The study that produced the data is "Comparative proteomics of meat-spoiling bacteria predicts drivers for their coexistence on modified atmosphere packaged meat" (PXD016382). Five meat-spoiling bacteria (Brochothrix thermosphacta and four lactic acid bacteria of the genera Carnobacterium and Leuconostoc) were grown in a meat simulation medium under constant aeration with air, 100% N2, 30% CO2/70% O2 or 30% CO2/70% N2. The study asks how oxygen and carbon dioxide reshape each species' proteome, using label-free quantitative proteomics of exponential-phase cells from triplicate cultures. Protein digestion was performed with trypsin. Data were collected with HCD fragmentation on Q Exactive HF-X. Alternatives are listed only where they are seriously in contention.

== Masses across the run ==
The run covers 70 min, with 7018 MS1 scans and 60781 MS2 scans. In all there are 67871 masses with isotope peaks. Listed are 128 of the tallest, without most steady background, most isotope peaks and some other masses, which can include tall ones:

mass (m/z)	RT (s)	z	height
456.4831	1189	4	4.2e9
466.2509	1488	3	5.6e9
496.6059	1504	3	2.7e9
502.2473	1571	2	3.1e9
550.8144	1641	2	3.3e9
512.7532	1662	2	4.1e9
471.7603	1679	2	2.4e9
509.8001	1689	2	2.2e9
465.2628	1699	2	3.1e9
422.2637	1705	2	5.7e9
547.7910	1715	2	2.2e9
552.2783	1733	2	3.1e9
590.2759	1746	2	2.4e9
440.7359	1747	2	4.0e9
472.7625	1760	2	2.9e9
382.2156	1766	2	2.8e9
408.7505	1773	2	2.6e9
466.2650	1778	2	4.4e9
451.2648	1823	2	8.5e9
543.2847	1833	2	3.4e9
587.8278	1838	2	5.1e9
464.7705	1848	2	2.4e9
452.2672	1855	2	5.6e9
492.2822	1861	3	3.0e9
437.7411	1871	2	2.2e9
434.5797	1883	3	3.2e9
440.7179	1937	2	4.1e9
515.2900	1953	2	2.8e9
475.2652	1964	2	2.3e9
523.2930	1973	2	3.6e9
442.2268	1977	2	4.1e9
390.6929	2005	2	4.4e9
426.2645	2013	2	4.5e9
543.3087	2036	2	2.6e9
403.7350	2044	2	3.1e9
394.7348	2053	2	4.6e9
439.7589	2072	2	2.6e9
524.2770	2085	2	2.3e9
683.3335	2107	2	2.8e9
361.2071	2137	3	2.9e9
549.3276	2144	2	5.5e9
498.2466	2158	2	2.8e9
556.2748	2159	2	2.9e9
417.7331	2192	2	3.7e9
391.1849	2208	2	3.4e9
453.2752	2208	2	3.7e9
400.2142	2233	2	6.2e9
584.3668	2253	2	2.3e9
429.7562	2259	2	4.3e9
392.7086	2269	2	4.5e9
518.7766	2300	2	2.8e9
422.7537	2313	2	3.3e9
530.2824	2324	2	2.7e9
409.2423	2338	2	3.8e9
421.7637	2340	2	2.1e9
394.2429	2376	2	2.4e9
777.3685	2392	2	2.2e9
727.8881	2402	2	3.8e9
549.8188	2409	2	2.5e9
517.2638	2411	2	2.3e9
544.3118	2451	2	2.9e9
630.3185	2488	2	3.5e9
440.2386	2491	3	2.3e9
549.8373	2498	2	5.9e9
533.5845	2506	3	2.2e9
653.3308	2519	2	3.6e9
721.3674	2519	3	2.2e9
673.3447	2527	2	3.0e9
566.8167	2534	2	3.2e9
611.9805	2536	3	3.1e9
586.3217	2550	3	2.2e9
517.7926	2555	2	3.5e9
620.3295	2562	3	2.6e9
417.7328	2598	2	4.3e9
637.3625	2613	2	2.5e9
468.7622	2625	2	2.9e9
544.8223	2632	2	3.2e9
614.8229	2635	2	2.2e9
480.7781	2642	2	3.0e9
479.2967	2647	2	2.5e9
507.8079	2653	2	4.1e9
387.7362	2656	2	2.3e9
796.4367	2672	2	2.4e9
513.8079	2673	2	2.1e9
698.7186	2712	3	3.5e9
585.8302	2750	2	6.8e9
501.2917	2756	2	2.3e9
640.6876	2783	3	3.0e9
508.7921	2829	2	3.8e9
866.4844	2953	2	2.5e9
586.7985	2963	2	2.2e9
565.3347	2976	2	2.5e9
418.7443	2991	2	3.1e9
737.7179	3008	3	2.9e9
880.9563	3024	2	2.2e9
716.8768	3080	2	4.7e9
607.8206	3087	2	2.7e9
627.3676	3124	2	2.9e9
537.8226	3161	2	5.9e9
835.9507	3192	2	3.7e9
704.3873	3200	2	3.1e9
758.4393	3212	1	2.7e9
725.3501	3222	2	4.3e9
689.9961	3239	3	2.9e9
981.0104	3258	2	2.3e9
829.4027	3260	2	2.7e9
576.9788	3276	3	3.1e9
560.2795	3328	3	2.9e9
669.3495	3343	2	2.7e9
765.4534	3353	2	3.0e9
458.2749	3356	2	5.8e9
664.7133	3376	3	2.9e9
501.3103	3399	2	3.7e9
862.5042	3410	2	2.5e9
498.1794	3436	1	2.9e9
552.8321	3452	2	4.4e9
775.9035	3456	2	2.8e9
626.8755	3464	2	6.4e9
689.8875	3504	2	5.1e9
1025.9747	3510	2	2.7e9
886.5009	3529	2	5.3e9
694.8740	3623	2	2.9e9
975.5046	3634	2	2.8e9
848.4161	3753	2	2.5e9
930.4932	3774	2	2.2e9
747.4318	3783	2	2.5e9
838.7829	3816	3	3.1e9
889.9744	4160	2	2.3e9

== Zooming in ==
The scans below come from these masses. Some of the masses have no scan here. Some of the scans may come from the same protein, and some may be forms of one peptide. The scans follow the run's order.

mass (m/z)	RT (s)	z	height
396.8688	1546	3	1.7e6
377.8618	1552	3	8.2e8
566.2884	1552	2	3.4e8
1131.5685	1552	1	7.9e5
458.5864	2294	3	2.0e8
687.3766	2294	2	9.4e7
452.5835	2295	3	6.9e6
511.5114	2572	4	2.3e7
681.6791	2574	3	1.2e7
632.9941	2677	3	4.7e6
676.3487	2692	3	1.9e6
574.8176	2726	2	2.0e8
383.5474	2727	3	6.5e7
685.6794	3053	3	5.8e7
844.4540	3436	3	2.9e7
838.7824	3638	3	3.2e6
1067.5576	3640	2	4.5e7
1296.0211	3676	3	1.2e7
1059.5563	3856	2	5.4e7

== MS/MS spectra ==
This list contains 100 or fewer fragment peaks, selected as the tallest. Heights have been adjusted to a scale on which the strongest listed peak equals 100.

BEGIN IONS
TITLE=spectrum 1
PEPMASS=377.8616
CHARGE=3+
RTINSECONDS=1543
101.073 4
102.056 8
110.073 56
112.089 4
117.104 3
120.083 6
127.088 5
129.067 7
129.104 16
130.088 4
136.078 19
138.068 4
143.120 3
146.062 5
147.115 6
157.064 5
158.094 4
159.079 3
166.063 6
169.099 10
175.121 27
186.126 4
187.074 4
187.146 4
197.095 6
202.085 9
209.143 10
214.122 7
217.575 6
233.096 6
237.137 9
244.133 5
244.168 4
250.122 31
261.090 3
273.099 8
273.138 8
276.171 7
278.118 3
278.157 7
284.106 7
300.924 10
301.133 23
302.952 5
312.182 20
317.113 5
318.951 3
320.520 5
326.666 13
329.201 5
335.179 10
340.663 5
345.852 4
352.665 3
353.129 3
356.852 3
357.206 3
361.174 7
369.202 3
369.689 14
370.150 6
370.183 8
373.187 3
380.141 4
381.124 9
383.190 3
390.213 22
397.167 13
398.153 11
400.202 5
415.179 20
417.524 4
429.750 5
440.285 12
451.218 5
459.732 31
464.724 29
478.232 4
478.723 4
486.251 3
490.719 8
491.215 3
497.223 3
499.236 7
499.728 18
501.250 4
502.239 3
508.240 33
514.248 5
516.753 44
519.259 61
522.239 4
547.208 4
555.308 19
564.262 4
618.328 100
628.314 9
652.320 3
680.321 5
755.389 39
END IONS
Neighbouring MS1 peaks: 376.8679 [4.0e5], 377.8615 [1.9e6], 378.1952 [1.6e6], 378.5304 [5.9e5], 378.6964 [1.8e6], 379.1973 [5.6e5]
Fragment annotation: y1 175.121 | y2 276.171 | y3 390.213 | y4 519.259 | y5 618.328 | y6 755.389 | y7^2+ 459.732 | y8^2+ 516.753 | b2 214.122 | b4 514.248 | y1-NH3 158.094 | y3-NH3 373.187 | y4-H2O 501.250 | y7-NH3^2+ 451.218 | y8-NH3^2+ 508.240 | b2-NH3 197.095 | b4-NH3 497.223 | a2 186.126 | a4 486.251 | internal HV-CO 209.143 | internal HV 237.137 | internal NY-CO 250.122 | internal YH-CO 273.138 | internal NY 278.118 | internal YH 301.133 | internal YHV 400.202 | internal NYH 415.179 | immonium E 102.056 | immonium H 110.073 | immonium R-NH3 112.089 | immonium Y 136.078
Likeliest peptide: VNYHVENTR (confidence 99%)

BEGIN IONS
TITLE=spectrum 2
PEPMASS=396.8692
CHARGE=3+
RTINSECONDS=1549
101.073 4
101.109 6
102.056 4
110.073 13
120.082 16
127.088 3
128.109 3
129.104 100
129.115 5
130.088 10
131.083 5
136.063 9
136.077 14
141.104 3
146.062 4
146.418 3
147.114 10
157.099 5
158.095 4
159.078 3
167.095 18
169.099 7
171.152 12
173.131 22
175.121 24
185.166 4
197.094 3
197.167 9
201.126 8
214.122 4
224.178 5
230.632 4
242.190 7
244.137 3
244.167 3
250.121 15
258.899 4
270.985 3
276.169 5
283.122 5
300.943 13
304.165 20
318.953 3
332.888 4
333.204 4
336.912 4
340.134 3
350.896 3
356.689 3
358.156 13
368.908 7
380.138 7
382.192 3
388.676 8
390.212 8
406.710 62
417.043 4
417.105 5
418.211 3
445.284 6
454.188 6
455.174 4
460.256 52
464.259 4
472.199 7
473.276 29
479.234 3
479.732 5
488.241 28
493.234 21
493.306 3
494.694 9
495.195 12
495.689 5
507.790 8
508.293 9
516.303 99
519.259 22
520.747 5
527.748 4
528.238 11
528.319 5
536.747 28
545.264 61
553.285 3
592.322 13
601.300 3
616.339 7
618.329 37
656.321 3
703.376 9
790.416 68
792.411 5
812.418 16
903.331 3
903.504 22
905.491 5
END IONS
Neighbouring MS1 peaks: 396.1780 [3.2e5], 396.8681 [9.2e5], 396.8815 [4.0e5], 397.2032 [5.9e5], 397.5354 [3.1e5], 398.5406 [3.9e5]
Relative to scan 1, this peptide measures about 57.02 Da heavier. The peaks in common include that scan's b2, y1, y2, y3, y4 and y5. Moved by the same mass, divided by the ion's charge: scan 1's y6 to 812.418, y7^2+ to 488.241, y8^2+ to 545.264.
Fragment annotation: y1 175.121 | y2 276.169 | y3 390.212 | y4 519.259 | y5 618.329 | y6 812.418 | y6^2+ 406.710 | y7^2+ 488.241 | y8^2+ 545.264 | b2 214.122 | y1-NH3 158.095 | y5-NH3 601.300 | y7-H2O^2+ 479.234 | y7-NH3^2+ 479.732 | y8-NH3^2+ 536.747 | b2-NH3 197.094 | internal NYH(cam) 472.199 | immonium E 102.056 | immonium H 110.073 | immonium R 129.115 | immonium Y 136.077
Likeliest peptide: VNYH(cam)VENTR (confidence 90%)

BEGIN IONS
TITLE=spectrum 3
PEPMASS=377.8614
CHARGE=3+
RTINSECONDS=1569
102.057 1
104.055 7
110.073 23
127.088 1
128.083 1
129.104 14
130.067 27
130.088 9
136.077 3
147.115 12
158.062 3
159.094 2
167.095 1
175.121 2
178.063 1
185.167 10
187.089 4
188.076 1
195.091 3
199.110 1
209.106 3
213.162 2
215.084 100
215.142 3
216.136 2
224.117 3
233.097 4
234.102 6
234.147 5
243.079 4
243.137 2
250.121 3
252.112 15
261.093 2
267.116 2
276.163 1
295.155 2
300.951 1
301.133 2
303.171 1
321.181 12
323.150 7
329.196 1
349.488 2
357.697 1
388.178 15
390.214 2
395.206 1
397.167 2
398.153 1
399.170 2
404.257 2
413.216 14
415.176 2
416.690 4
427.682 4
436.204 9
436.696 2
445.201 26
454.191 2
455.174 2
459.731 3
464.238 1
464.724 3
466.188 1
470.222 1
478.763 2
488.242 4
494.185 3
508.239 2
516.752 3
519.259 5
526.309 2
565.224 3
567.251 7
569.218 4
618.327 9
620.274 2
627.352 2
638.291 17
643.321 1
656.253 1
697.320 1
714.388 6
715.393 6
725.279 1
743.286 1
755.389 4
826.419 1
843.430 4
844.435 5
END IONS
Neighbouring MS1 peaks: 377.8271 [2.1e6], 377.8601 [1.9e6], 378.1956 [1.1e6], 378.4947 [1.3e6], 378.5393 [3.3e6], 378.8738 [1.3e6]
Same precursor as scan 1 and at about the same time. Recurring here: scan 1's y1, y3, y4, y5, y6, y7^2+ and y8^2+.
Fragment annotation: y1 175.121 | y3 390.214 | y4 519.259 | y5 618.327 | y6 755.389 | y7^2+ 459.731 | y8^2+ 516.752 | y8-NH3^2+ 508.239 | b8-H2O^2+ 470.222 | immonium E 102.057 | immonium H 110.073 | immonium Y 136.077
Likeliest peptide: VNYHVENTR (confidence 90%)

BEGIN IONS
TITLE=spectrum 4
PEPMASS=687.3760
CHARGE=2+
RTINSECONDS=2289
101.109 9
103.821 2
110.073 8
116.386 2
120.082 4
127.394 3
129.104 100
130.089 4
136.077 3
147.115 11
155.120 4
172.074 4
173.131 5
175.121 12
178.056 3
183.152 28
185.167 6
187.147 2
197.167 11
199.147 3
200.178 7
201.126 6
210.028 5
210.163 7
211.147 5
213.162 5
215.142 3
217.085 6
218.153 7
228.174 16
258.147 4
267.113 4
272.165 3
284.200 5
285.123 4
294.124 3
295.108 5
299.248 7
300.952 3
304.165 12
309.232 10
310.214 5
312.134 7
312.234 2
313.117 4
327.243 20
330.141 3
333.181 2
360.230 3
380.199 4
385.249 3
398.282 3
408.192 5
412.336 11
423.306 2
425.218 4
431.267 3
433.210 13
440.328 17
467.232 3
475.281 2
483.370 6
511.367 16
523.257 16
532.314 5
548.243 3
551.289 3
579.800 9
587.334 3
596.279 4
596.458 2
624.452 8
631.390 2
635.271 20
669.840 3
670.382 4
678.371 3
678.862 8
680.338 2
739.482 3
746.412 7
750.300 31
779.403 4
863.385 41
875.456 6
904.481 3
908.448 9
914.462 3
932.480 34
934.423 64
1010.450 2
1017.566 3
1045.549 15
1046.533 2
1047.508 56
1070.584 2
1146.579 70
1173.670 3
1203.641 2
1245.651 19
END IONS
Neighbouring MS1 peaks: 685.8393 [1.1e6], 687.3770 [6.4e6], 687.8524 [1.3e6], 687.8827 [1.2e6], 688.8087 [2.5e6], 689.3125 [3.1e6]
Fragment annotation: y1 175.121 | y2 304.165 | y3 433.210 | y4 548.243 | y5 635.271 | y6 750.300 | y7 863.385 | y8 934.423 | y9 1047.508 | y10 1146.579 | y11 1245.651 | b2 228.174 | b3 327.243 | b4 440.328 | b5 511.367 | b6 624.452 | b7 739.482 | b10 1070.584 | b2-H2O 210.163 | b2-NH3 211.147 | b3-H2O 309.232 | b3-NH3 310.214 | b4-NH3 423.306 | a1 101.109 | a2 200.178 | a3 299.248 | a4 412.336 | a5 483.370 | a6 596.458 | precursor-H2O^2+ 678.371 | precursor-NH3^2+ 678.862 | internal VL-CO 185.167 | internal VV 199.147 | internal VL 213.162 | internal VLA 284.200 | internal VVL 312.234
Likeliest peptide: KVVLAIDSDEER (confidence 99%)
Probable co-eluting peptide: SEIHEVEEGFAK (2+), giving y1 147.115 | b2 217.085 | y2 218.153 | b4 467.232 | y5 551.289 | b5 596.279 | y6 680.338 | y7 779.403 | y8 908.448 | b9 1010.450

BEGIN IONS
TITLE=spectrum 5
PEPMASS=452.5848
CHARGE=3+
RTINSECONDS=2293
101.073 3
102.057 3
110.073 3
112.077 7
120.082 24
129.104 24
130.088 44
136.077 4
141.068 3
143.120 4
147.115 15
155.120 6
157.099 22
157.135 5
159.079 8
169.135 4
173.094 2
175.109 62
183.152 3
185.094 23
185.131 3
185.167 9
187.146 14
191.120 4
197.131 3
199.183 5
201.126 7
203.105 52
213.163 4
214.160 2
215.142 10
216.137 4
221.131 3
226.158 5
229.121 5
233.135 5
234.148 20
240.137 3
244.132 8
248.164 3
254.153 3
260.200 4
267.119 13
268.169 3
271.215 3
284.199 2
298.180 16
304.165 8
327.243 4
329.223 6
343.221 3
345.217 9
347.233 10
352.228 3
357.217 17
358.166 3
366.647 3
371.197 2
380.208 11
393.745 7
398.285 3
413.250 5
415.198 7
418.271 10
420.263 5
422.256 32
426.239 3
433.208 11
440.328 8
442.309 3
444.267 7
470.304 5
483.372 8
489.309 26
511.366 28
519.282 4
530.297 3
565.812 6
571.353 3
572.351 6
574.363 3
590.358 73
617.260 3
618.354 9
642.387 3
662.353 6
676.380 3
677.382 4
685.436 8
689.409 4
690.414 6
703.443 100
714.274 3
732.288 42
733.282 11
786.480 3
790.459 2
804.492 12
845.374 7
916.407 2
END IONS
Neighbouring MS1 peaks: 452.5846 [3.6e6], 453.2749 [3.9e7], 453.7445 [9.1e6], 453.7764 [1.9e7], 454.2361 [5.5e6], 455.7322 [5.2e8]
Fragment annotation: y2 304.165 | y3 433.208 | y5 617.260 | y6 732.288 | y6^2+ 366.647 | y7 845.374 | y8 916.407 | b3 327.243 | b4 440.328 | b5 511.366 | y3-H2O 415.198 | y6-H2O 714.274 | b3-H2O^2+ 155.120 | a5 483.372 | immonium E 102.057
Likeliest peptide: KVVLAIDS(-h2o)DEER (confidence 15%); KVVLAIDSD(-h2o)EER (confidence 15%); KVVLAID(-h2o)SDEER (confidence 10%); something unlisted (confidence 60%)

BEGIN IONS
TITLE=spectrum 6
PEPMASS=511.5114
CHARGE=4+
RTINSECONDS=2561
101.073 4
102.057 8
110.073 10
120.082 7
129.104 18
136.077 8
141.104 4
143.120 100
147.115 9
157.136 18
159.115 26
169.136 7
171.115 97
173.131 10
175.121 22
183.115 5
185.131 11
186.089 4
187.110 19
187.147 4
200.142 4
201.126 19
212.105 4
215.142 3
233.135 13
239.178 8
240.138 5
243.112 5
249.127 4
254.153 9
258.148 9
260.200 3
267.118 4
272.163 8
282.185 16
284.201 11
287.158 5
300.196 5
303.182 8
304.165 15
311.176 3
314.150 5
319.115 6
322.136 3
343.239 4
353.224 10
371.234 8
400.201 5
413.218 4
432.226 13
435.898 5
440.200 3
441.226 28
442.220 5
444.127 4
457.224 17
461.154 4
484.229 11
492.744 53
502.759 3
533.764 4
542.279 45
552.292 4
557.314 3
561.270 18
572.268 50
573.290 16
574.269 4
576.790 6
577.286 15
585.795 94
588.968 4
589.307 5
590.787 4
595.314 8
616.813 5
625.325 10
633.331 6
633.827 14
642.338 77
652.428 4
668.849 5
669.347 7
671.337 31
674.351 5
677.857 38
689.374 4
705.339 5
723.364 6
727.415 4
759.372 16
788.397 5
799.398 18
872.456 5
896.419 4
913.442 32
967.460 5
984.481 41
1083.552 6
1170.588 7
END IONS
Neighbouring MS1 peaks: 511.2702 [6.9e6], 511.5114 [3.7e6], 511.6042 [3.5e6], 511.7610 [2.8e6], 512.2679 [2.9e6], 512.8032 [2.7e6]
Fragment annotation: y1 175.121 | y3 303.182 | y4 432.226 | y5 561.270 | y6 674.351 | y7 788.397 | y11^2+ 625.325 | y12^2+ 689.374 | b11^3+ 457.224 | y11-NH3^2+ 616.813 | a2 233.135 | immonium E 102.057 | immonium H 110.073 | immonium F 120.082
Likeliest peptide: M(ox)IEFEKPNIHNIEEGAR (confidence 90%)

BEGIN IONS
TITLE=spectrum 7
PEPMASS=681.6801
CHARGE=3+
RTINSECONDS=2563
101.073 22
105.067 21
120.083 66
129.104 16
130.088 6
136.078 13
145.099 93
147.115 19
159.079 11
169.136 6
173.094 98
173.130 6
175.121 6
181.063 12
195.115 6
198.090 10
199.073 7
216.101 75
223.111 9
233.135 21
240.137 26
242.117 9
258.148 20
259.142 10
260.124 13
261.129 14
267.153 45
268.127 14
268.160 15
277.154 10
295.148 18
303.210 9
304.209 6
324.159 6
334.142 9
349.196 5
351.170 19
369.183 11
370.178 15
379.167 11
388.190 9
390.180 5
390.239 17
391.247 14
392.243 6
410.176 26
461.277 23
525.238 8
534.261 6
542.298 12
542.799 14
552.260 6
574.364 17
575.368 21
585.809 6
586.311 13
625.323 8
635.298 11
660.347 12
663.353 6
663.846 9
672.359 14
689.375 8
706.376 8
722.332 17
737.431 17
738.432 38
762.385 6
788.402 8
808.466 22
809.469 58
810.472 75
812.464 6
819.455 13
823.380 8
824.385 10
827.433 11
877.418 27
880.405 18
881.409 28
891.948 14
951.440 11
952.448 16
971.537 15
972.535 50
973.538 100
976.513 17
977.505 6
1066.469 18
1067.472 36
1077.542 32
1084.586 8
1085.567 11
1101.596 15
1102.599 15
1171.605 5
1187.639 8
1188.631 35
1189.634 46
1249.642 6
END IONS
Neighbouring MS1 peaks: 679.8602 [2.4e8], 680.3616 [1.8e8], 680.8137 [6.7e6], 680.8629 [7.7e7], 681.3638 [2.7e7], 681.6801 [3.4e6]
Same neutral mass as scan 6, in a different charge state and at about the same time. The peaks in common include that scan's y1, y7, y11^2+ and y12^2+.
Fragment annotation: y1 175.121 | y7 788.402 | y11 1249.642 | y11^2+ 625.323 | y12^2+ 689.375 | y14^2+ 827.433 | y15^2+ 891.948 | b2 261.129 | b3 390.180 | a2 233.135 | precursor-CH4SO^3+ 660.347 | immonium F 120.083
Likeliest peptide: M(ox)IEFEKPNIHNIEEGAR (confidence 90%)
Probable co-eluting peptide: FFDAGTSGGMSGAR (2+), giving b2 295.148 | b3 410.176 | y7 635.298 | y8 722.332 | y9 823.380 | y10 880.405 | y11 951.440 | y12 1066.469

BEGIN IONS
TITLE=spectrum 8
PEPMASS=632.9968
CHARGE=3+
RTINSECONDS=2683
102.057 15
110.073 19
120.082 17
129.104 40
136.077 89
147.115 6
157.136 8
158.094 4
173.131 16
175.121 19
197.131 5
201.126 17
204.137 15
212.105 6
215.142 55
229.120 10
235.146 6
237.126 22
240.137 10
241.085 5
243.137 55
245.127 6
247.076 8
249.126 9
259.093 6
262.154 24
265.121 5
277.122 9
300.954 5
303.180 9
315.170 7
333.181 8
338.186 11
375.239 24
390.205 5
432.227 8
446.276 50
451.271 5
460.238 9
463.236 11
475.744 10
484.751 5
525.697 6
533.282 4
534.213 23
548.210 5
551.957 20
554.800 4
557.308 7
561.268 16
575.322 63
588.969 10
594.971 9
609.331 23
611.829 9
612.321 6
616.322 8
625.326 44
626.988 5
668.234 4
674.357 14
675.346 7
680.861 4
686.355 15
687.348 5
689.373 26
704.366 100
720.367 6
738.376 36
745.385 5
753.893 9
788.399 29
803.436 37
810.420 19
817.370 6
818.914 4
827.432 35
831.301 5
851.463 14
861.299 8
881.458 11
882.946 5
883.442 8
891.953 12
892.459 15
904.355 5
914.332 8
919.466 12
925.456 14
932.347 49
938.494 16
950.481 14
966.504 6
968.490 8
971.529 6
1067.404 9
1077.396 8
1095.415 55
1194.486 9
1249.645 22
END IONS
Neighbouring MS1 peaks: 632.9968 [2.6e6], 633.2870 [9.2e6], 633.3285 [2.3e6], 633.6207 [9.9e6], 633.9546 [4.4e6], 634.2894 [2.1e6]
Fragment annotation: y1 175.121 | y3 303.180 | y4 432.227 | y5 561.268 | y6 674.357 | y7 788.399 | y8 925.456 | y8^2+ 463.236 | y11 1249.645 | y11^2+ 625.326 | y12^2+ 689.373 | y13^2+ 753.893 | y14^2+ 827.432 | y14^3+ 551.957 | y15^2+ 891.953 | y15^3+ 594.971 | b2 243.137 | b3 390.205 | b8 971.529 | b9^2+ 554.800 | b10^2+ 611.829 | y1-NH3 158.094 | y11-H2O^2+ 616.322 | y12-NH3^2+ 680.861 | y13-NH3^2+ 745.385 | y14-NH3^2+ 818.914 | y15-H2O^2+ 882.946 | y15-NH3^2+ 883.442 | b5-H2O^2+ 315.170 | a2 215.142 | precursor-NH3^3+ 626.988 | immonium E 102.057 | immonium H 110.073 | immonium F 120.082 | y15^2+ 13C 892.459
Likeliest peptide: IEFEKPNIHNIEEGAR selected as M+1 (confidence 99%)

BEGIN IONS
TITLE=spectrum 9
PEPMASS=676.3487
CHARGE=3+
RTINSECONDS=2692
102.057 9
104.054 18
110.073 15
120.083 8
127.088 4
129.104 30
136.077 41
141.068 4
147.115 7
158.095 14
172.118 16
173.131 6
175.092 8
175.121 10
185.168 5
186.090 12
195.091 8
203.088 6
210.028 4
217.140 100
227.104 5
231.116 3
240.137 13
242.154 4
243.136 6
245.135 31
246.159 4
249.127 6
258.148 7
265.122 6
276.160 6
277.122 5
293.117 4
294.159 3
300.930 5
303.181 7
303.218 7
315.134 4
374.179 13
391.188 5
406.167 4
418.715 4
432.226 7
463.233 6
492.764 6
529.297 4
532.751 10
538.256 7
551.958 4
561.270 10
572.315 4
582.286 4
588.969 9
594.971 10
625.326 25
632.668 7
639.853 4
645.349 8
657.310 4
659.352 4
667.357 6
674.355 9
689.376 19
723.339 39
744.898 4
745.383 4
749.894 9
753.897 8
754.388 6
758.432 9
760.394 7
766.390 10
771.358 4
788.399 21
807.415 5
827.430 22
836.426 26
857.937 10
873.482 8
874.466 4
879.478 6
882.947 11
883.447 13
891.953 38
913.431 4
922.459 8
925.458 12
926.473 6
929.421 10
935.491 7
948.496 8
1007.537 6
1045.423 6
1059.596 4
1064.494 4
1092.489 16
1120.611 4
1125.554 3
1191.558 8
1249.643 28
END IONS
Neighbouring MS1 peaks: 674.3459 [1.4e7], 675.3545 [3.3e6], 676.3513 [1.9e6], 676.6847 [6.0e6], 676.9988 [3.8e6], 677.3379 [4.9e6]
Against scan 6, this peptide measures about 15.99 Da lighter. The peaks in common include scan 6's y1, y3, y4, y5, y6, y7, y11^2+ and y12^2+.
Fragment annotation: y1 175.121 | y2 246.159 | y3 303.181 | y4 432.226 | y5 561.270 | y6 674.355 | y7 788.399 | y8 925.458 | y8^2+ 463.233 | y11 1249.643 | y11^2+ 625.326 | y12^2+ 689.376 | y13^2+ 753.897 | y14^2+ 827.430 | y14^3+ 551.958 | y15^2+ 891.953 | y15^3+ 594.971 | y16^2+ 948.496 | y16^3+ 632.668 | b2 245.135 | b3 374.179 | y1-NH3 158.095 | y13-NH3^2+ 745.383 | y15-H2O^2+ 882.947 | y15-NH3^2+ 883.447 | a2 217.140 | internal EK-H2O 240.137 | internal IE 243.136 | internal EF-CO 249.127 | internal EK 258.148 | internal EF 277.122 | internal EFE 406.167 | immonium E 102.057 | immonium M 104.054 | immonium H 110.073 | immonium F 120.083
Likeliest peptide: MIEFEKPNIHNIEEGAR (confidence 99%)
Probable co-eluting peptide: NAETDGYSALQLGYQDKR (3+), giving b2 186.090 | y2 303.218 | b3 315.134 | y6 766.390 | y7 879.478 | y8 1007.537

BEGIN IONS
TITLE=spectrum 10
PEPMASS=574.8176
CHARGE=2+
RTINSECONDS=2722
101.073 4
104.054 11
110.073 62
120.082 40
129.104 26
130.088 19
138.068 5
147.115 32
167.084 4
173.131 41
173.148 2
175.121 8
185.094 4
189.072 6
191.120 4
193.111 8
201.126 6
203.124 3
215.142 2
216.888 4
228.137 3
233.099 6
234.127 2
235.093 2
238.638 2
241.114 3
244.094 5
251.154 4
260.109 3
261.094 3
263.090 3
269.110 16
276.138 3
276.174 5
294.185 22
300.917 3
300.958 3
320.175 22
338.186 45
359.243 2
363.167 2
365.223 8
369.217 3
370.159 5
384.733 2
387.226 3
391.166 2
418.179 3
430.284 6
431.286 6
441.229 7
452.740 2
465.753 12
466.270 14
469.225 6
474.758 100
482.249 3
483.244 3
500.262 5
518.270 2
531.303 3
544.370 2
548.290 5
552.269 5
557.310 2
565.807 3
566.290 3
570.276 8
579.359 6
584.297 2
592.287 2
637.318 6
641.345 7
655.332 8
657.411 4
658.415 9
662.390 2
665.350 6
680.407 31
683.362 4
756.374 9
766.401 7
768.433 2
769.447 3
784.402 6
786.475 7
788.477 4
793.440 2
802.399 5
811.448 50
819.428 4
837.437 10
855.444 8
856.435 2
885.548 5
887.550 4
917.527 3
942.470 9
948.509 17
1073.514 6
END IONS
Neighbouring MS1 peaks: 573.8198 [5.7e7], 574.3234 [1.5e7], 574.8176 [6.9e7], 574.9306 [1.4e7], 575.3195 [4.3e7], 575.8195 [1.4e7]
Fragment annotation: y1 147.115 | y2 294.185 | y3 365.223 | y4 466.270 | y5 579.359 | y6 680.407 | y7 811.448 | y8 948.509 | y8^2+ 474.758 | y9^2+ 531.303 | b2 201.126 | b3 338.186 | b4 469.225 | b5 570.276 | b6 683.362 | b8 855.444 | y1-H2O 129.104 | y1-NH3 130.088 | y2-H2O 276.174 | y6-H2O 662.390 | y7-H2O 793.440 | y8-H2O^2+ 465.753 | b3-H2O 320.175 | b5-H2O 552.269 | b6-H2O 665.350 | b7-H2O 766.401 | b8-H2O 837.437 | a2 173.131 | precursor-H2O^2+ 565.807 | internal TI 215.142 | internal MT 233.099 | internal HM-CO 241.114 | internal LH 251.154 | internal HM 269.110 | internal HMT 370.159 | internal TITA 387.226 | internal LHMT 483.244 | immonium M 104.054 | immonium H 110.073 | immonium F 120.082
Likeliest peptide: SLHMTITAFK (confidence 99%)
Probable co-eluting peptide: MGADFQMSVDSIHER (3+), giving y1 175.121 | b2 189.072 | b3 260.109 | y3 441.229 | y5 641.345 | y6 756.374 | y8 942.470 | y9 1073.514

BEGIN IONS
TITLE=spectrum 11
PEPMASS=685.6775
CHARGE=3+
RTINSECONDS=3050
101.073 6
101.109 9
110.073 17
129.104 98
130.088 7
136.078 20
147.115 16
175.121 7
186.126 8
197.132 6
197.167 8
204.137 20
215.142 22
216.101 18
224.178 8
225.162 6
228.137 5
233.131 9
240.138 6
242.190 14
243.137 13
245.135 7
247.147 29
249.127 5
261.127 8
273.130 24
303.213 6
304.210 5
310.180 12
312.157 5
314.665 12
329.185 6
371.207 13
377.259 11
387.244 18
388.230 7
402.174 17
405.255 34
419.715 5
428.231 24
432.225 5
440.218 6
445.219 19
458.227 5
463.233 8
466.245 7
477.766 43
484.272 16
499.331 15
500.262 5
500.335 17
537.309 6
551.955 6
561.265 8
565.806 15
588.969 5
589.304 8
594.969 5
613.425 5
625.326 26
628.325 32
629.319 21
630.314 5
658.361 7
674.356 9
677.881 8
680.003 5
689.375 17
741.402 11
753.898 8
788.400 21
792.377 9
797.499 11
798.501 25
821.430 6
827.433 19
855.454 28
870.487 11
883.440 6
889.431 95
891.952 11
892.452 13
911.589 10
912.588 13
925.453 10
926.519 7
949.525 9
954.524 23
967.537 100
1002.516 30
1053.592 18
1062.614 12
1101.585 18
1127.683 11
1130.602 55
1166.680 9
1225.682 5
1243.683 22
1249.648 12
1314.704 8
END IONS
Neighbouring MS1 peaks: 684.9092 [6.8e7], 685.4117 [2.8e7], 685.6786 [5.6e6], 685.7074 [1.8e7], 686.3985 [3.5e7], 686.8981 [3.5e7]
Relative to scan 9, this peptide measures about 27.99 Da heavier. The peaks in common include scan 9's y11, y11^2+, y12^2+, y13^2+, y14^2+, y14^3+, y15^2+ and y15^3+. Shifted by that mass: that scan's b3 to 402.174.
Fragment annotation: y1 175.121 | y4 432.225 | y5 561.265 | y6 674.356 | y7 788.400 | y8 925.453 | y8^2+ 463.233 | y11 1249.648 | y11^2+ 625.326 | y12^2+ 689.375 | y13^2+ 753.898 | y14^2+ 827.433 | y14^3+ 551.955 | y15^2+ 891.952 | y15^3+ 594.969 | b2 273.130 | b3 402.174 | y15-NH3^2+ 883.440 | a2 245.135 | precursor-NH3^3+ 680.003 | immonium K 101.109 | immonium H 110.073 | y15^2+ 13C 892.452
Likeliest peptide: (fo)-MIEFEKPNIHNIEEGAR (confidence 80%); something unlisted (confidence 20%)

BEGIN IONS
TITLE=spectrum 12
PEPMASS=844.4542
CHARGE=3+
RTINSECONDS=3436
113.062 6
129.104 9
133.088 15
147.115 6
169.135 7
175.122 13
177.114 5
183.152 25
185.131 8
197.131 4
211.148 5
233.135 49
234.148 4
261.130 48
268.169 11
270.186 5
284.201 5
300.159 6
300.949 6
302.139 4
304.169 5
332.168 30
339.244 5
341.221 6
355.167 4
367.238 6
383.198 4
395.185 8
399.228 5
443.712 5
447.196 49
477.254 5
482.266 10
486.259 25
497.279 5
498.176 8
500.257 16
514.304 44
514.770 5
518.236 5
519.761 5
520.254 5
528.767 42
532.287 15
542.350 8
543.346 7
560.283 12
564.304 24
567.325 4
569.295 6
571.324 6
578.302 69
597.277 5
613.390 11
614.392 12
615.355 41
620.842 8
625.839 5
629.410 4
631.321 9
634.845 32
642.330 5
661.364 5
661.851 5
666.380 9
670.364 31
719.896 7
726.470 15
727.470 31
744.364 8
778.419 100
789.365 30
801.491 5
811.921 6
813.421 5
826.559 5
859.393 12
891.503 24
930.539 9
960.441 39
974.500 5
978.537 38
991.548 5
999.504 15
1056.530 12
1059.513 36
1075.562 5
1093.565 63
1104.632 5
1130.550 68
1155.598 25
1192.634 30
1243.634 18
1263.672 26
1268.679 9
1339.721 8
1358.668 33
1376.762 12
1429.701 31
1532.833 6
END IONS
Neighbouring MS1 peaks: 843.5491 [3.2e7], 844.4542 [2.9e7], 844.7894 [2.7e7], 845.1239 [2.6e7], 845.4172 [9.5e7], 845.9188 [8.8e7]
Fragment annotation: y1 175.122 | y2 304.169 | y4 514.304 | y5 615.355 | y6 778.419 | y7 891.503 | y8 978.537 | y9 1093.565 | y10 1192.634 | y11 1263.672 | y12 1376.762 | b5 642.330 | b6 789.365 | b6^2+ 395.185 | b7^2+ 443.712 | b8 999.504 | b8^2+ 500.257 | b9 1056.530 | b9^2+ 528.767 | b10 1155.598 | b10^2+ 578.302 | b11 1268.679 | b11^2+ 634.845 | b12 1339.721 | b12^2+ 670.364 | b13^2+ 719.896 | y4-NH3 497.279 | y9-H2O 1075.562 | b9-H2O^2+ 519.761 | b9-NH3^2+ 520.254 | b10-H2O^2+ 569.295 | b11-H2O^2+ 625.839 | b12-H2O^2+ 661.364 | b12-NH3^2+ 661.851 | b15-H2O^2+ 811.921 | internal PI-CO 183.152 | internal LA 185.131 | internal PI 211.148 | internal PIG 268.169 | internal IGV 270.186 | internal VLA 284.201 | internal VDS 302.139 | internal GVLA 341.221 | internal PIGV 367.238 | internal LAVD 399.228
Likeliest peptide: QLRDEM(ox)PIGVLAVDSIYTPIER (confidence 99%)
Probable co-eluting peptide: M(ox)LADIAVTDFDTFSK (2+), giving y1 147.115 | y2 234.148 | b2 261.130 | b3 332.168 | b4 447.196 | y4 482.266 | b5 560.283 | b6 631.321 | y6 744.364 | y7 859.393 | y8 960.441 | y9 1059.513 | y10 1130.550 | y11 1243.634 | y12 1358.668 | y13 1429.701

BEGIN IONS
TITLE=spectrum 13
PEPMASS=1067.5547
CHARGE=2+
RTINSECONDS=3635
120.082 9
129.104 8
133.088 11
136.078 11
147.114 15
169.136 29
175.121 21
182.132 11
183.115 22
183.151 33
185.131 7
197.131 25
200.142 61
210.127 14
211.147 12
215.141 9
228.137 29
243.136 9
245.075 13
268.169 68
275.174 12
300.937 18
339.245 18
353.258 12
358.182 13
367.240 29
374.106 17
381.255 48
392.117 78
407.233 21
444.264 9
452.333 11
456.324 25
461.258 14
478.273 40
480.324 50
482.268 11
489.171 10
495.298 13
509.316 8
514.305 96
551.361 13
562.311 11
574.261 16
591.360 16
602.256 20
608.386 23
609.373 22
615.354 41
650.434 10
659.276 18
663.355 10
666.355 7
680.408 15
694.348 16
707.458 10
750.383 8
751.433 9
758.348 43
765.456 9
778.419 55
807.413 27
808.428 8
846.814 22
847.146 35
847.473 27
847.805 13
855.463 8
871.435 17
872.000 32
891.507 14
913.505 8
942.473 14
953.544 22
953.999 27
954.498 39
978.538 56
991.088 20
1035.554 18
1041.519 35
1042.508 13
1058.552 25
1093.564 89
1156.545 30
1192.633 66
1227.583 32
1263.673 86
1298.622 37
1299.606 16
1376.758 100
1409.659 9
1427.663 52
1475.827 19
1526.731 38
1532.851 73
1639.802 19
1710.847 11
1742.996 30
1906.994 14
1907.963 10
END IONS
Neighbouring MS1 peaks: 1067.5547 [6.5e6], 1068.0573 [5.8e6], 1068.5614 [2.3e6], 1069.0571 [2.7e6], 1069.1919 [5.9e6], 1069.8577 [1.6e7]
Against scan 12, the neutral mass is about 397.25 Da lighter. Recurring here: scan 12's y5, y6, y7, y8, y9, y10, y11 and y12. Shifted by that mass: that scan's b6 to 392.117 (b3 here), b8 to 602.256 (b5 here), b9 to 659.276 (b6 here), b10 to 758.348 (b7 here), b11 to 871.435 (b8 here).
Fragment annotation: y1 175.121 | y4 514.305 | y5 615.354 | y6 778.419 | y7 891.507 | y8 978.538 | y9 1093.564 | y10 1192.633 | y11 1263.673 | y12 1376.758 | y13 1475.827 | y14 1532.851 | y16 1742.996 | y16^2+ 872.000 | b3 392.117 | b4 489.171 | b5 602.256 | b6 659.276 | b7 758.348 | b8 871.435 | b9 942.473 | b3-H2O 374.106 | b7-CH4SO 694.348 | a5 574.261 | precursor-CH4SO^2+ 1035.554 | precursor-H2O^2+ 1058.552 | internal PI-CO 183.151 | internal LA 185.131 | internal PI 211.147 | internal IE-CO 215.141 | internal IE 243.136 | internal PIG 268.169 | internal M(ox)PI 358.182 | internal PIGV 367.240 | internal PIGVL 480.324 | internal PIGVLA 551.361 | immonium Y 136.078
Likeliest peptide: DEM(ox)PIGVLAVDSIYTPIER (confidence 99%)

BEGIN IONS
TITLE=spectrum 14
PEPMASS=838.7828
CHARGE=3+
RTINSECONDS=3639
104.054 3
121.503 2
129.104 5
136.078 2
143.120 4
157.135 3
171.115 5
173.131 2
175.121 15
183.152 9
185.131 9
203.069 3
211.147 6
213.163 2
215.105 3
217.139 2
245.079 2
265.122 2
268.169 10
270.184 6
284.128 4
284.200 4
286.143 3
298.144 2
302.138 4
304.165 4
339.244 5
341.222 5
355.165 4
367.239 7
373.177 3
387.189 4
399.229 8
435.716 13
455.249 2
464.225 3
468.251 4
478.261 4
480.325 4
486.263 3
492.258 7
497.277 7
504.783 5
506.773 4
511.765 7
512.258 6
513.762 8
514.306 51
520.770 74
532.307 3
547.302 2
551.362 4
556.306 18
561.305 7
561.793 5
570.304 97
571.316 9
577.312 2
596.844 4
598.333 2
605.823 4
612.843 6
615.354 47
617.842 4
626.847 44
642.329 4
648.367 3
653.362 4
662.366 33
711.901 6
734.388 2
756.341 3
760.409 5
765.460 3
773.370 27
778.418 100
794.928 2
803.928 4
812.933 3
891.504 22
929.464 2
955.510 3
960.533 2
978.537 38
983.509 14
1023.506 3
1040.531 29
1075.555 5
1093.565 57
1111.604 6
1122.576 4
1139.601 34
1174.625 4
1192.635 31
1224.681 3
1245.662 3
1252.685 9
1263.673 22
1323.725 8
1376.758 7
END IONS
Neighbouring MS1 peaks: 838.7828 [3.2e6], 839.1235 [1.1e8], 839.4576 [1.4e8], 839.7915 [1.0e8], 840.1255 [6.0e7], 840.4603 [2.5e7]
Relative to scan 12, the neutral mass is about 17.01 Da lighter. The peaks in common include that scan's y5, y6, y7, y8, y9, y10, y11 and y12.
Fragment annotation: y1 175.121 | y2 304.165 | y4 514.306 | y5 615.354 | y6 778.418 | y7 891.504 | y8 978.537 | y9 1093.565 | y10 1192.635 | y11 1263.673 | y12 1376.758 | y4-NH3 497.277 | y5-NH3 598.333 | y6-H2O 760.409 | y8-H2O 960.533 | y9-H2O 1075.555 | y10-H2O 1174.625 | y11-H2O 1245.662 | b19-H2O^2+ 1040.531 | internal IG-CO 143.120 | internal LA-CO 157.135 | internal IG 171.115 | internal PI-CO 183.152 | internal LA 185.131 | internal DS 203.069 | internal PI 211.147 | internal VL 213.163 | internal VD 215.105 | internal DE 245.079 | internal YT 265.122 | internal PIG 268.169 | internal IGV 270.184 | internal VDS-H2O 284.128 | internal VLA 284.200 | internal AVD 286.143 | internal VDS 302.138 | internal GVLA 341.222 | internal PIGV 367.239 | internal AVDS 373.177 | internal LAVD 399.229 | internal PIGVL 480.325 | internal PIGVLA 551.362 | immonium M 104.054 | immonium Y 136.078
Likeliest peptide: (pyro)-QLRDEM(ox)PIGVLAVDSIYTPIER (confidence 99%)

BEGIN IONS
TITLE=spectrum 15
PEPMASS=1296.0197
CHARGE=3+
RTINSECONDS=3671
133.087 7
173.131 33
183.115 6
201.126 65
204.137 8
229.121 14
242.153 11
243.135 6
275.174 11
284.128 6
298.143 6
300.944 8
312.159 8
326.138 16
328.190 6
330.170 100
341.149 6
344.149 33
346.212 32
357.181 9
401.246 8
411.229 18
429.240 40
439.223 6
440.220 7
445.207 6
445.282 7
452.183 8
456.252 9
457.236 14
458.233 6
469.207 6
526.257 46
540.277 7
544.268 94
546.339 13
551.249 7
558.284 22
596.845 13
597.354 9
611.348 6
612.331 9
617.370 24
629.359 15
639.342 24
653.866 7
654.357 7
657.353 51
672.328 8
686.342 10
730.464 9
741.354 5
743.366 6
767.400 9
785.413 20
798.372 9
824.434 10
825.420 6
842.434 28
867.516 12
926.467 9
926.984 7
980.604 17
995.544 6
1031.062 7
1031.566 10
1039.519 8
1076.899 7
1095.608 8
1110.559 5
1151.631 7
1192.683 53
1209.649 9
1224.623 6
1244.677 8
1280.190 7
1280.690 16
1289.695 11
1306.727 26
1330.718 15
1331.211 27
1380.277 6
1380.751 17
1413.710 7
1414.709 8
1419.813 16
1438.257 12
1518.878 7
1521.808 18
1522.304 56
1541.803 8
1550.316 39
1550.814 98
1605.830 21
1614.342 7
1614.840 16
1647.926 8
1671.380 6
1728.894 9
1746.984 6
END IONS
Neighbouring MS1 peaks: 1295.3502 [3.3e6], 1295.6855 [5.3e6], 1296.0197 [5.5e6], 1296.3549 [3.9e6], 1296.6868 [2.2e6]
Fragment annotation: y2 204.137 | y3 275.174 | y4 346.212 | y5 445.282 | y7 617.370 | y9 867.516 | y10 980.604 | y12 1192.683 | y12^2+ 596.845 | y13 1306.727 | y13^2+ 653.866 | y14 1419.813 | y15 1518.878 | y16 1647.926 | y17 1746.984 | y20^2+ 995.544 | y21^2+ 1031.062 | y24^2+ 1209.649 | y26^2+ 1280.690 | y27^2+ 1331.211 | y28^2+ 1380.751 | y29^2+ 1438.257 | y31^2+ 1522.304 | y32^2+ 1550.814 | y33^2+ 1614.840 | y34^2+ 1671.380 | y35^2+ 1728.894 | b2 201.126 | b3 330.170 | b4 429.240 | b5 544.268 | b6 657.353 | b7 785.413 | b8 842.434 | b12 1224.623 | y13-NH3 1289.695 | y32-H2O^2+ 1541.803 | y33-H2O^2+ 1605.830 | b2-H2O 183.115 | b3-H2O 312.159 | b4-H2O 411.229 | b5-H2O 526.257 | b6-H2O 639.342 | b7-H2O 767.400 | a2 173.131 | a4 401.246 | a6 629.359 | internal EV 229.121 | internal IQ 242.153 | internal LE 243.135 | internal PAD 284.128 | internal EVD-H2O 326.138 | internal VDI 328.190 | internal GPAD 341.149 | internal EVD 344.149 | internal DIQ 357.181 | internal LNPD 440.220 | internal VDIQ 456.252 | internal LEVD 457.236 | y21^2+ 13C 1031.566
Likeliest peptide: SLEVDIQGPADVTAADLQ(deam)AGADVEVLNPDLHIATVAAGK selected as M+1 (confidence 80%); SLEVDIQGPADVTAADLQAGADVEVLNPDLHIATVAAGK selected as M+2 (confidence 10%)

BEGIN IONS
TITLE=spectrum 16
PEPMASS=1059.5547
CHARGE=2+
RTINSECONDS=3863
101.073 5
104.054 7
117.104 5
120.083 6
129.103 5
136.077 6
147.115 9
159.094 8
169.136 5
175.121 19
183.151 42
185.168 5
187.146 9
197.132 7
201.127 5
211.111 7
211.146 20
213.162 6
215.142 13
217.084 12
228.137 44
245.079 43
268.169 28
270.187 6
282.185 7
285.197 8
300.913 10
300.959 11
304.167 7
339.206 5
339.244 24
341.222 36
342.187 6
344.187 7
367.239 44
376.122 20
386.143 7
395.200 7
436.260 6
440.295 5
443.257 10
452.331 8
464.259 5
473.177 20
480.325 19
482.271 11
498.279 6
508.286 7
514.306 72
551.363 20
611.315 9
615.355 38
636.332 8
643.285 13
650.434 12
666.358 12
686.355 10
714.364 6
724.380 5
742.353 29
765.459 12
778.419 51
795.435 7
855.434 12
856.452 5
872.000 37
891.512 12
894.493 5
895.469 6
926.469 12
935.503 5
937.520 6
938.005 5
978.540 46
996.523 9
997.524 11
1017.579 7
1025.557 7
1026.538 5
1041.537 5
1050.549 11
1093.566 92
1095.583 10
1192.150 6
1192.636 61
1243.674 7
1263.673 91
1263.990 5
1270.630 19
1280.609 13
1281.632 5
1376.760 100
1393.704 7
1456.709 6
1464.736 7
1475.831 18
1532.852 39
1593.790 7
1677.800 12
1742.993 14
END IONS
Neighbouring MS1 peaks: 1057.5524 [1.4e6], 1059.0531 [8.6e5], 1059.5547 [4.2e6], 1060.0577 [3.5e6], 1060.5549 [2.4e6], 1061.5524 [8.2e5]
Relative to scan 13, the neutral mass is about 16.00 Da lighter. The peaks in common include that scan's y9, y10, y11, y12, y13, y14, y16 and y16^2+. Shifted by that mass: that scan's b3 to 376.122, b4 to 473.177, b6 to 643.285, b7 to 742.353, b8 to 855.434.
Fragment annotation: y1 175.121 | y2 304.167 | y4 514.306 | y5 615.355 | y6 778.419 | y7 891.512 | y8 978.540 | y9 1093.566 | y10 1192.636 | y11 1263.673 | y12 1376.760 | y13 1475.831 | y14 1532.852 | y16 1742.993 | y16^2+ 872.000 | y17^2+ 937.520 | b2 245.079 | b3 376.122 | b4 473.177 | b6 643.285 | b7 742.353 | b8 855.434 | b9 926.469 | a2 217.084 | precursor-H2O^2+ 1050.549 | internal PI-CO 183.151 | internal VL-CO 185.168 | internal SI 201.127 | internal PI 211.146 | internal VL 213.162 | internal PIG 268.169 | internal IGV 270.187 | internal MPI 342.187 | internal PIGV 367.239 | internal PIGVL 480.325 | internal PIGVLA 551.363 | immonium M 104.054 | immonium Y 136.077
Likeliest peptide: DEMPIGVLAVDSIYTPIER (confidence 99%)
Probable co-eluting peptide: VQLVGDDFFVTNTQYLEK (2+), giving y1 147.115 | b2 228.137 | b3 341.222 | b4 440.295 | y7 895.469 | y9 1095.583

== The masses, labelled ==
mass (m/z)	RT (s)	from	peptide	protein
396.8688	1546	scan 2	VNYH(cam)VENTR	rpoA
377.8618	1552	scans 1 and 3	VNYHVENTR	rpoA
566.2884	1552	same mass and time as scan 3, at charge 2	VNYHVENTR	rpoA
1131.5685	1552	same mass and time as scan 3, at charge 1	VNYHVENTR	rpoA
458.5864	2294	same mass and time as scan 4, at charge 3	KVVLAIDSDEER	rpoA
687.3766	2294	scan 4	KVVLAIDSDEER	rpoA
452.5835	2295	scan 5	KVVLAIDS(-h2o)DEER (only a guess)	rpoA, if the peptide is right
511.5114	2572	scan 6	M(ox)IEFEKPNIHNIEEGAR	rpoA
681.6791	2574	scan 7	M(ox)IEFEKPNIHNIEEGAR	rpoA
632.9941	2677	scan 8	IEFEKPNIHNIEEGAR selected as M+1	rpoA
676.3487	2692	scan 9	MIEFEKPNIHNIEEGAR	rpoA
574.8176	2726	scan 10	SLHMTITAFK	rpoA
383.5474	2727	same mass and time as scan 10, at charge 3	SLHMTITAFK	rpoA
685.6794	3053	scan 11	(fo)-MIEFEKPNIHNIEEGAR (uncertain)	rpoA, if the peptide is right
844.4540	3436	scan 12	QLRDEM(ox)PIGVLAVDSIYTPIER	rpoA
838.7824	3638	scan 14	(pyro)-QLRDEM(ox)PIGVLAVDSIYTPIER	rpoA
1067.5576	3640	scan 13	DEM(ox)PIGVLAVDSIYTPIER	rpoA
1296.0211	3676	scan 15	SLEVDIQGPADVTAADLQ(deam)AGADVEVLNPDLHIATVAAGK selected as M+1 (uncertain)	rpoA
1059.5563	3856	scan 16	DEMPIGVLAVDSIYTPIER	rpoA

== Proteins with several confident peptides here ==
- Scans 1, 2, 3, 4, 6, 7, 8, 9, 10, 12, 13, 14, 15 and 16: 8 peptides of DNA-directed RNA polymerase subunit alpha (rpoA, A0AB35G077). These scans cover residues 1-17, 82-142 and 154-184 of its 314 residues. Scans 5 and 11 may belong here too.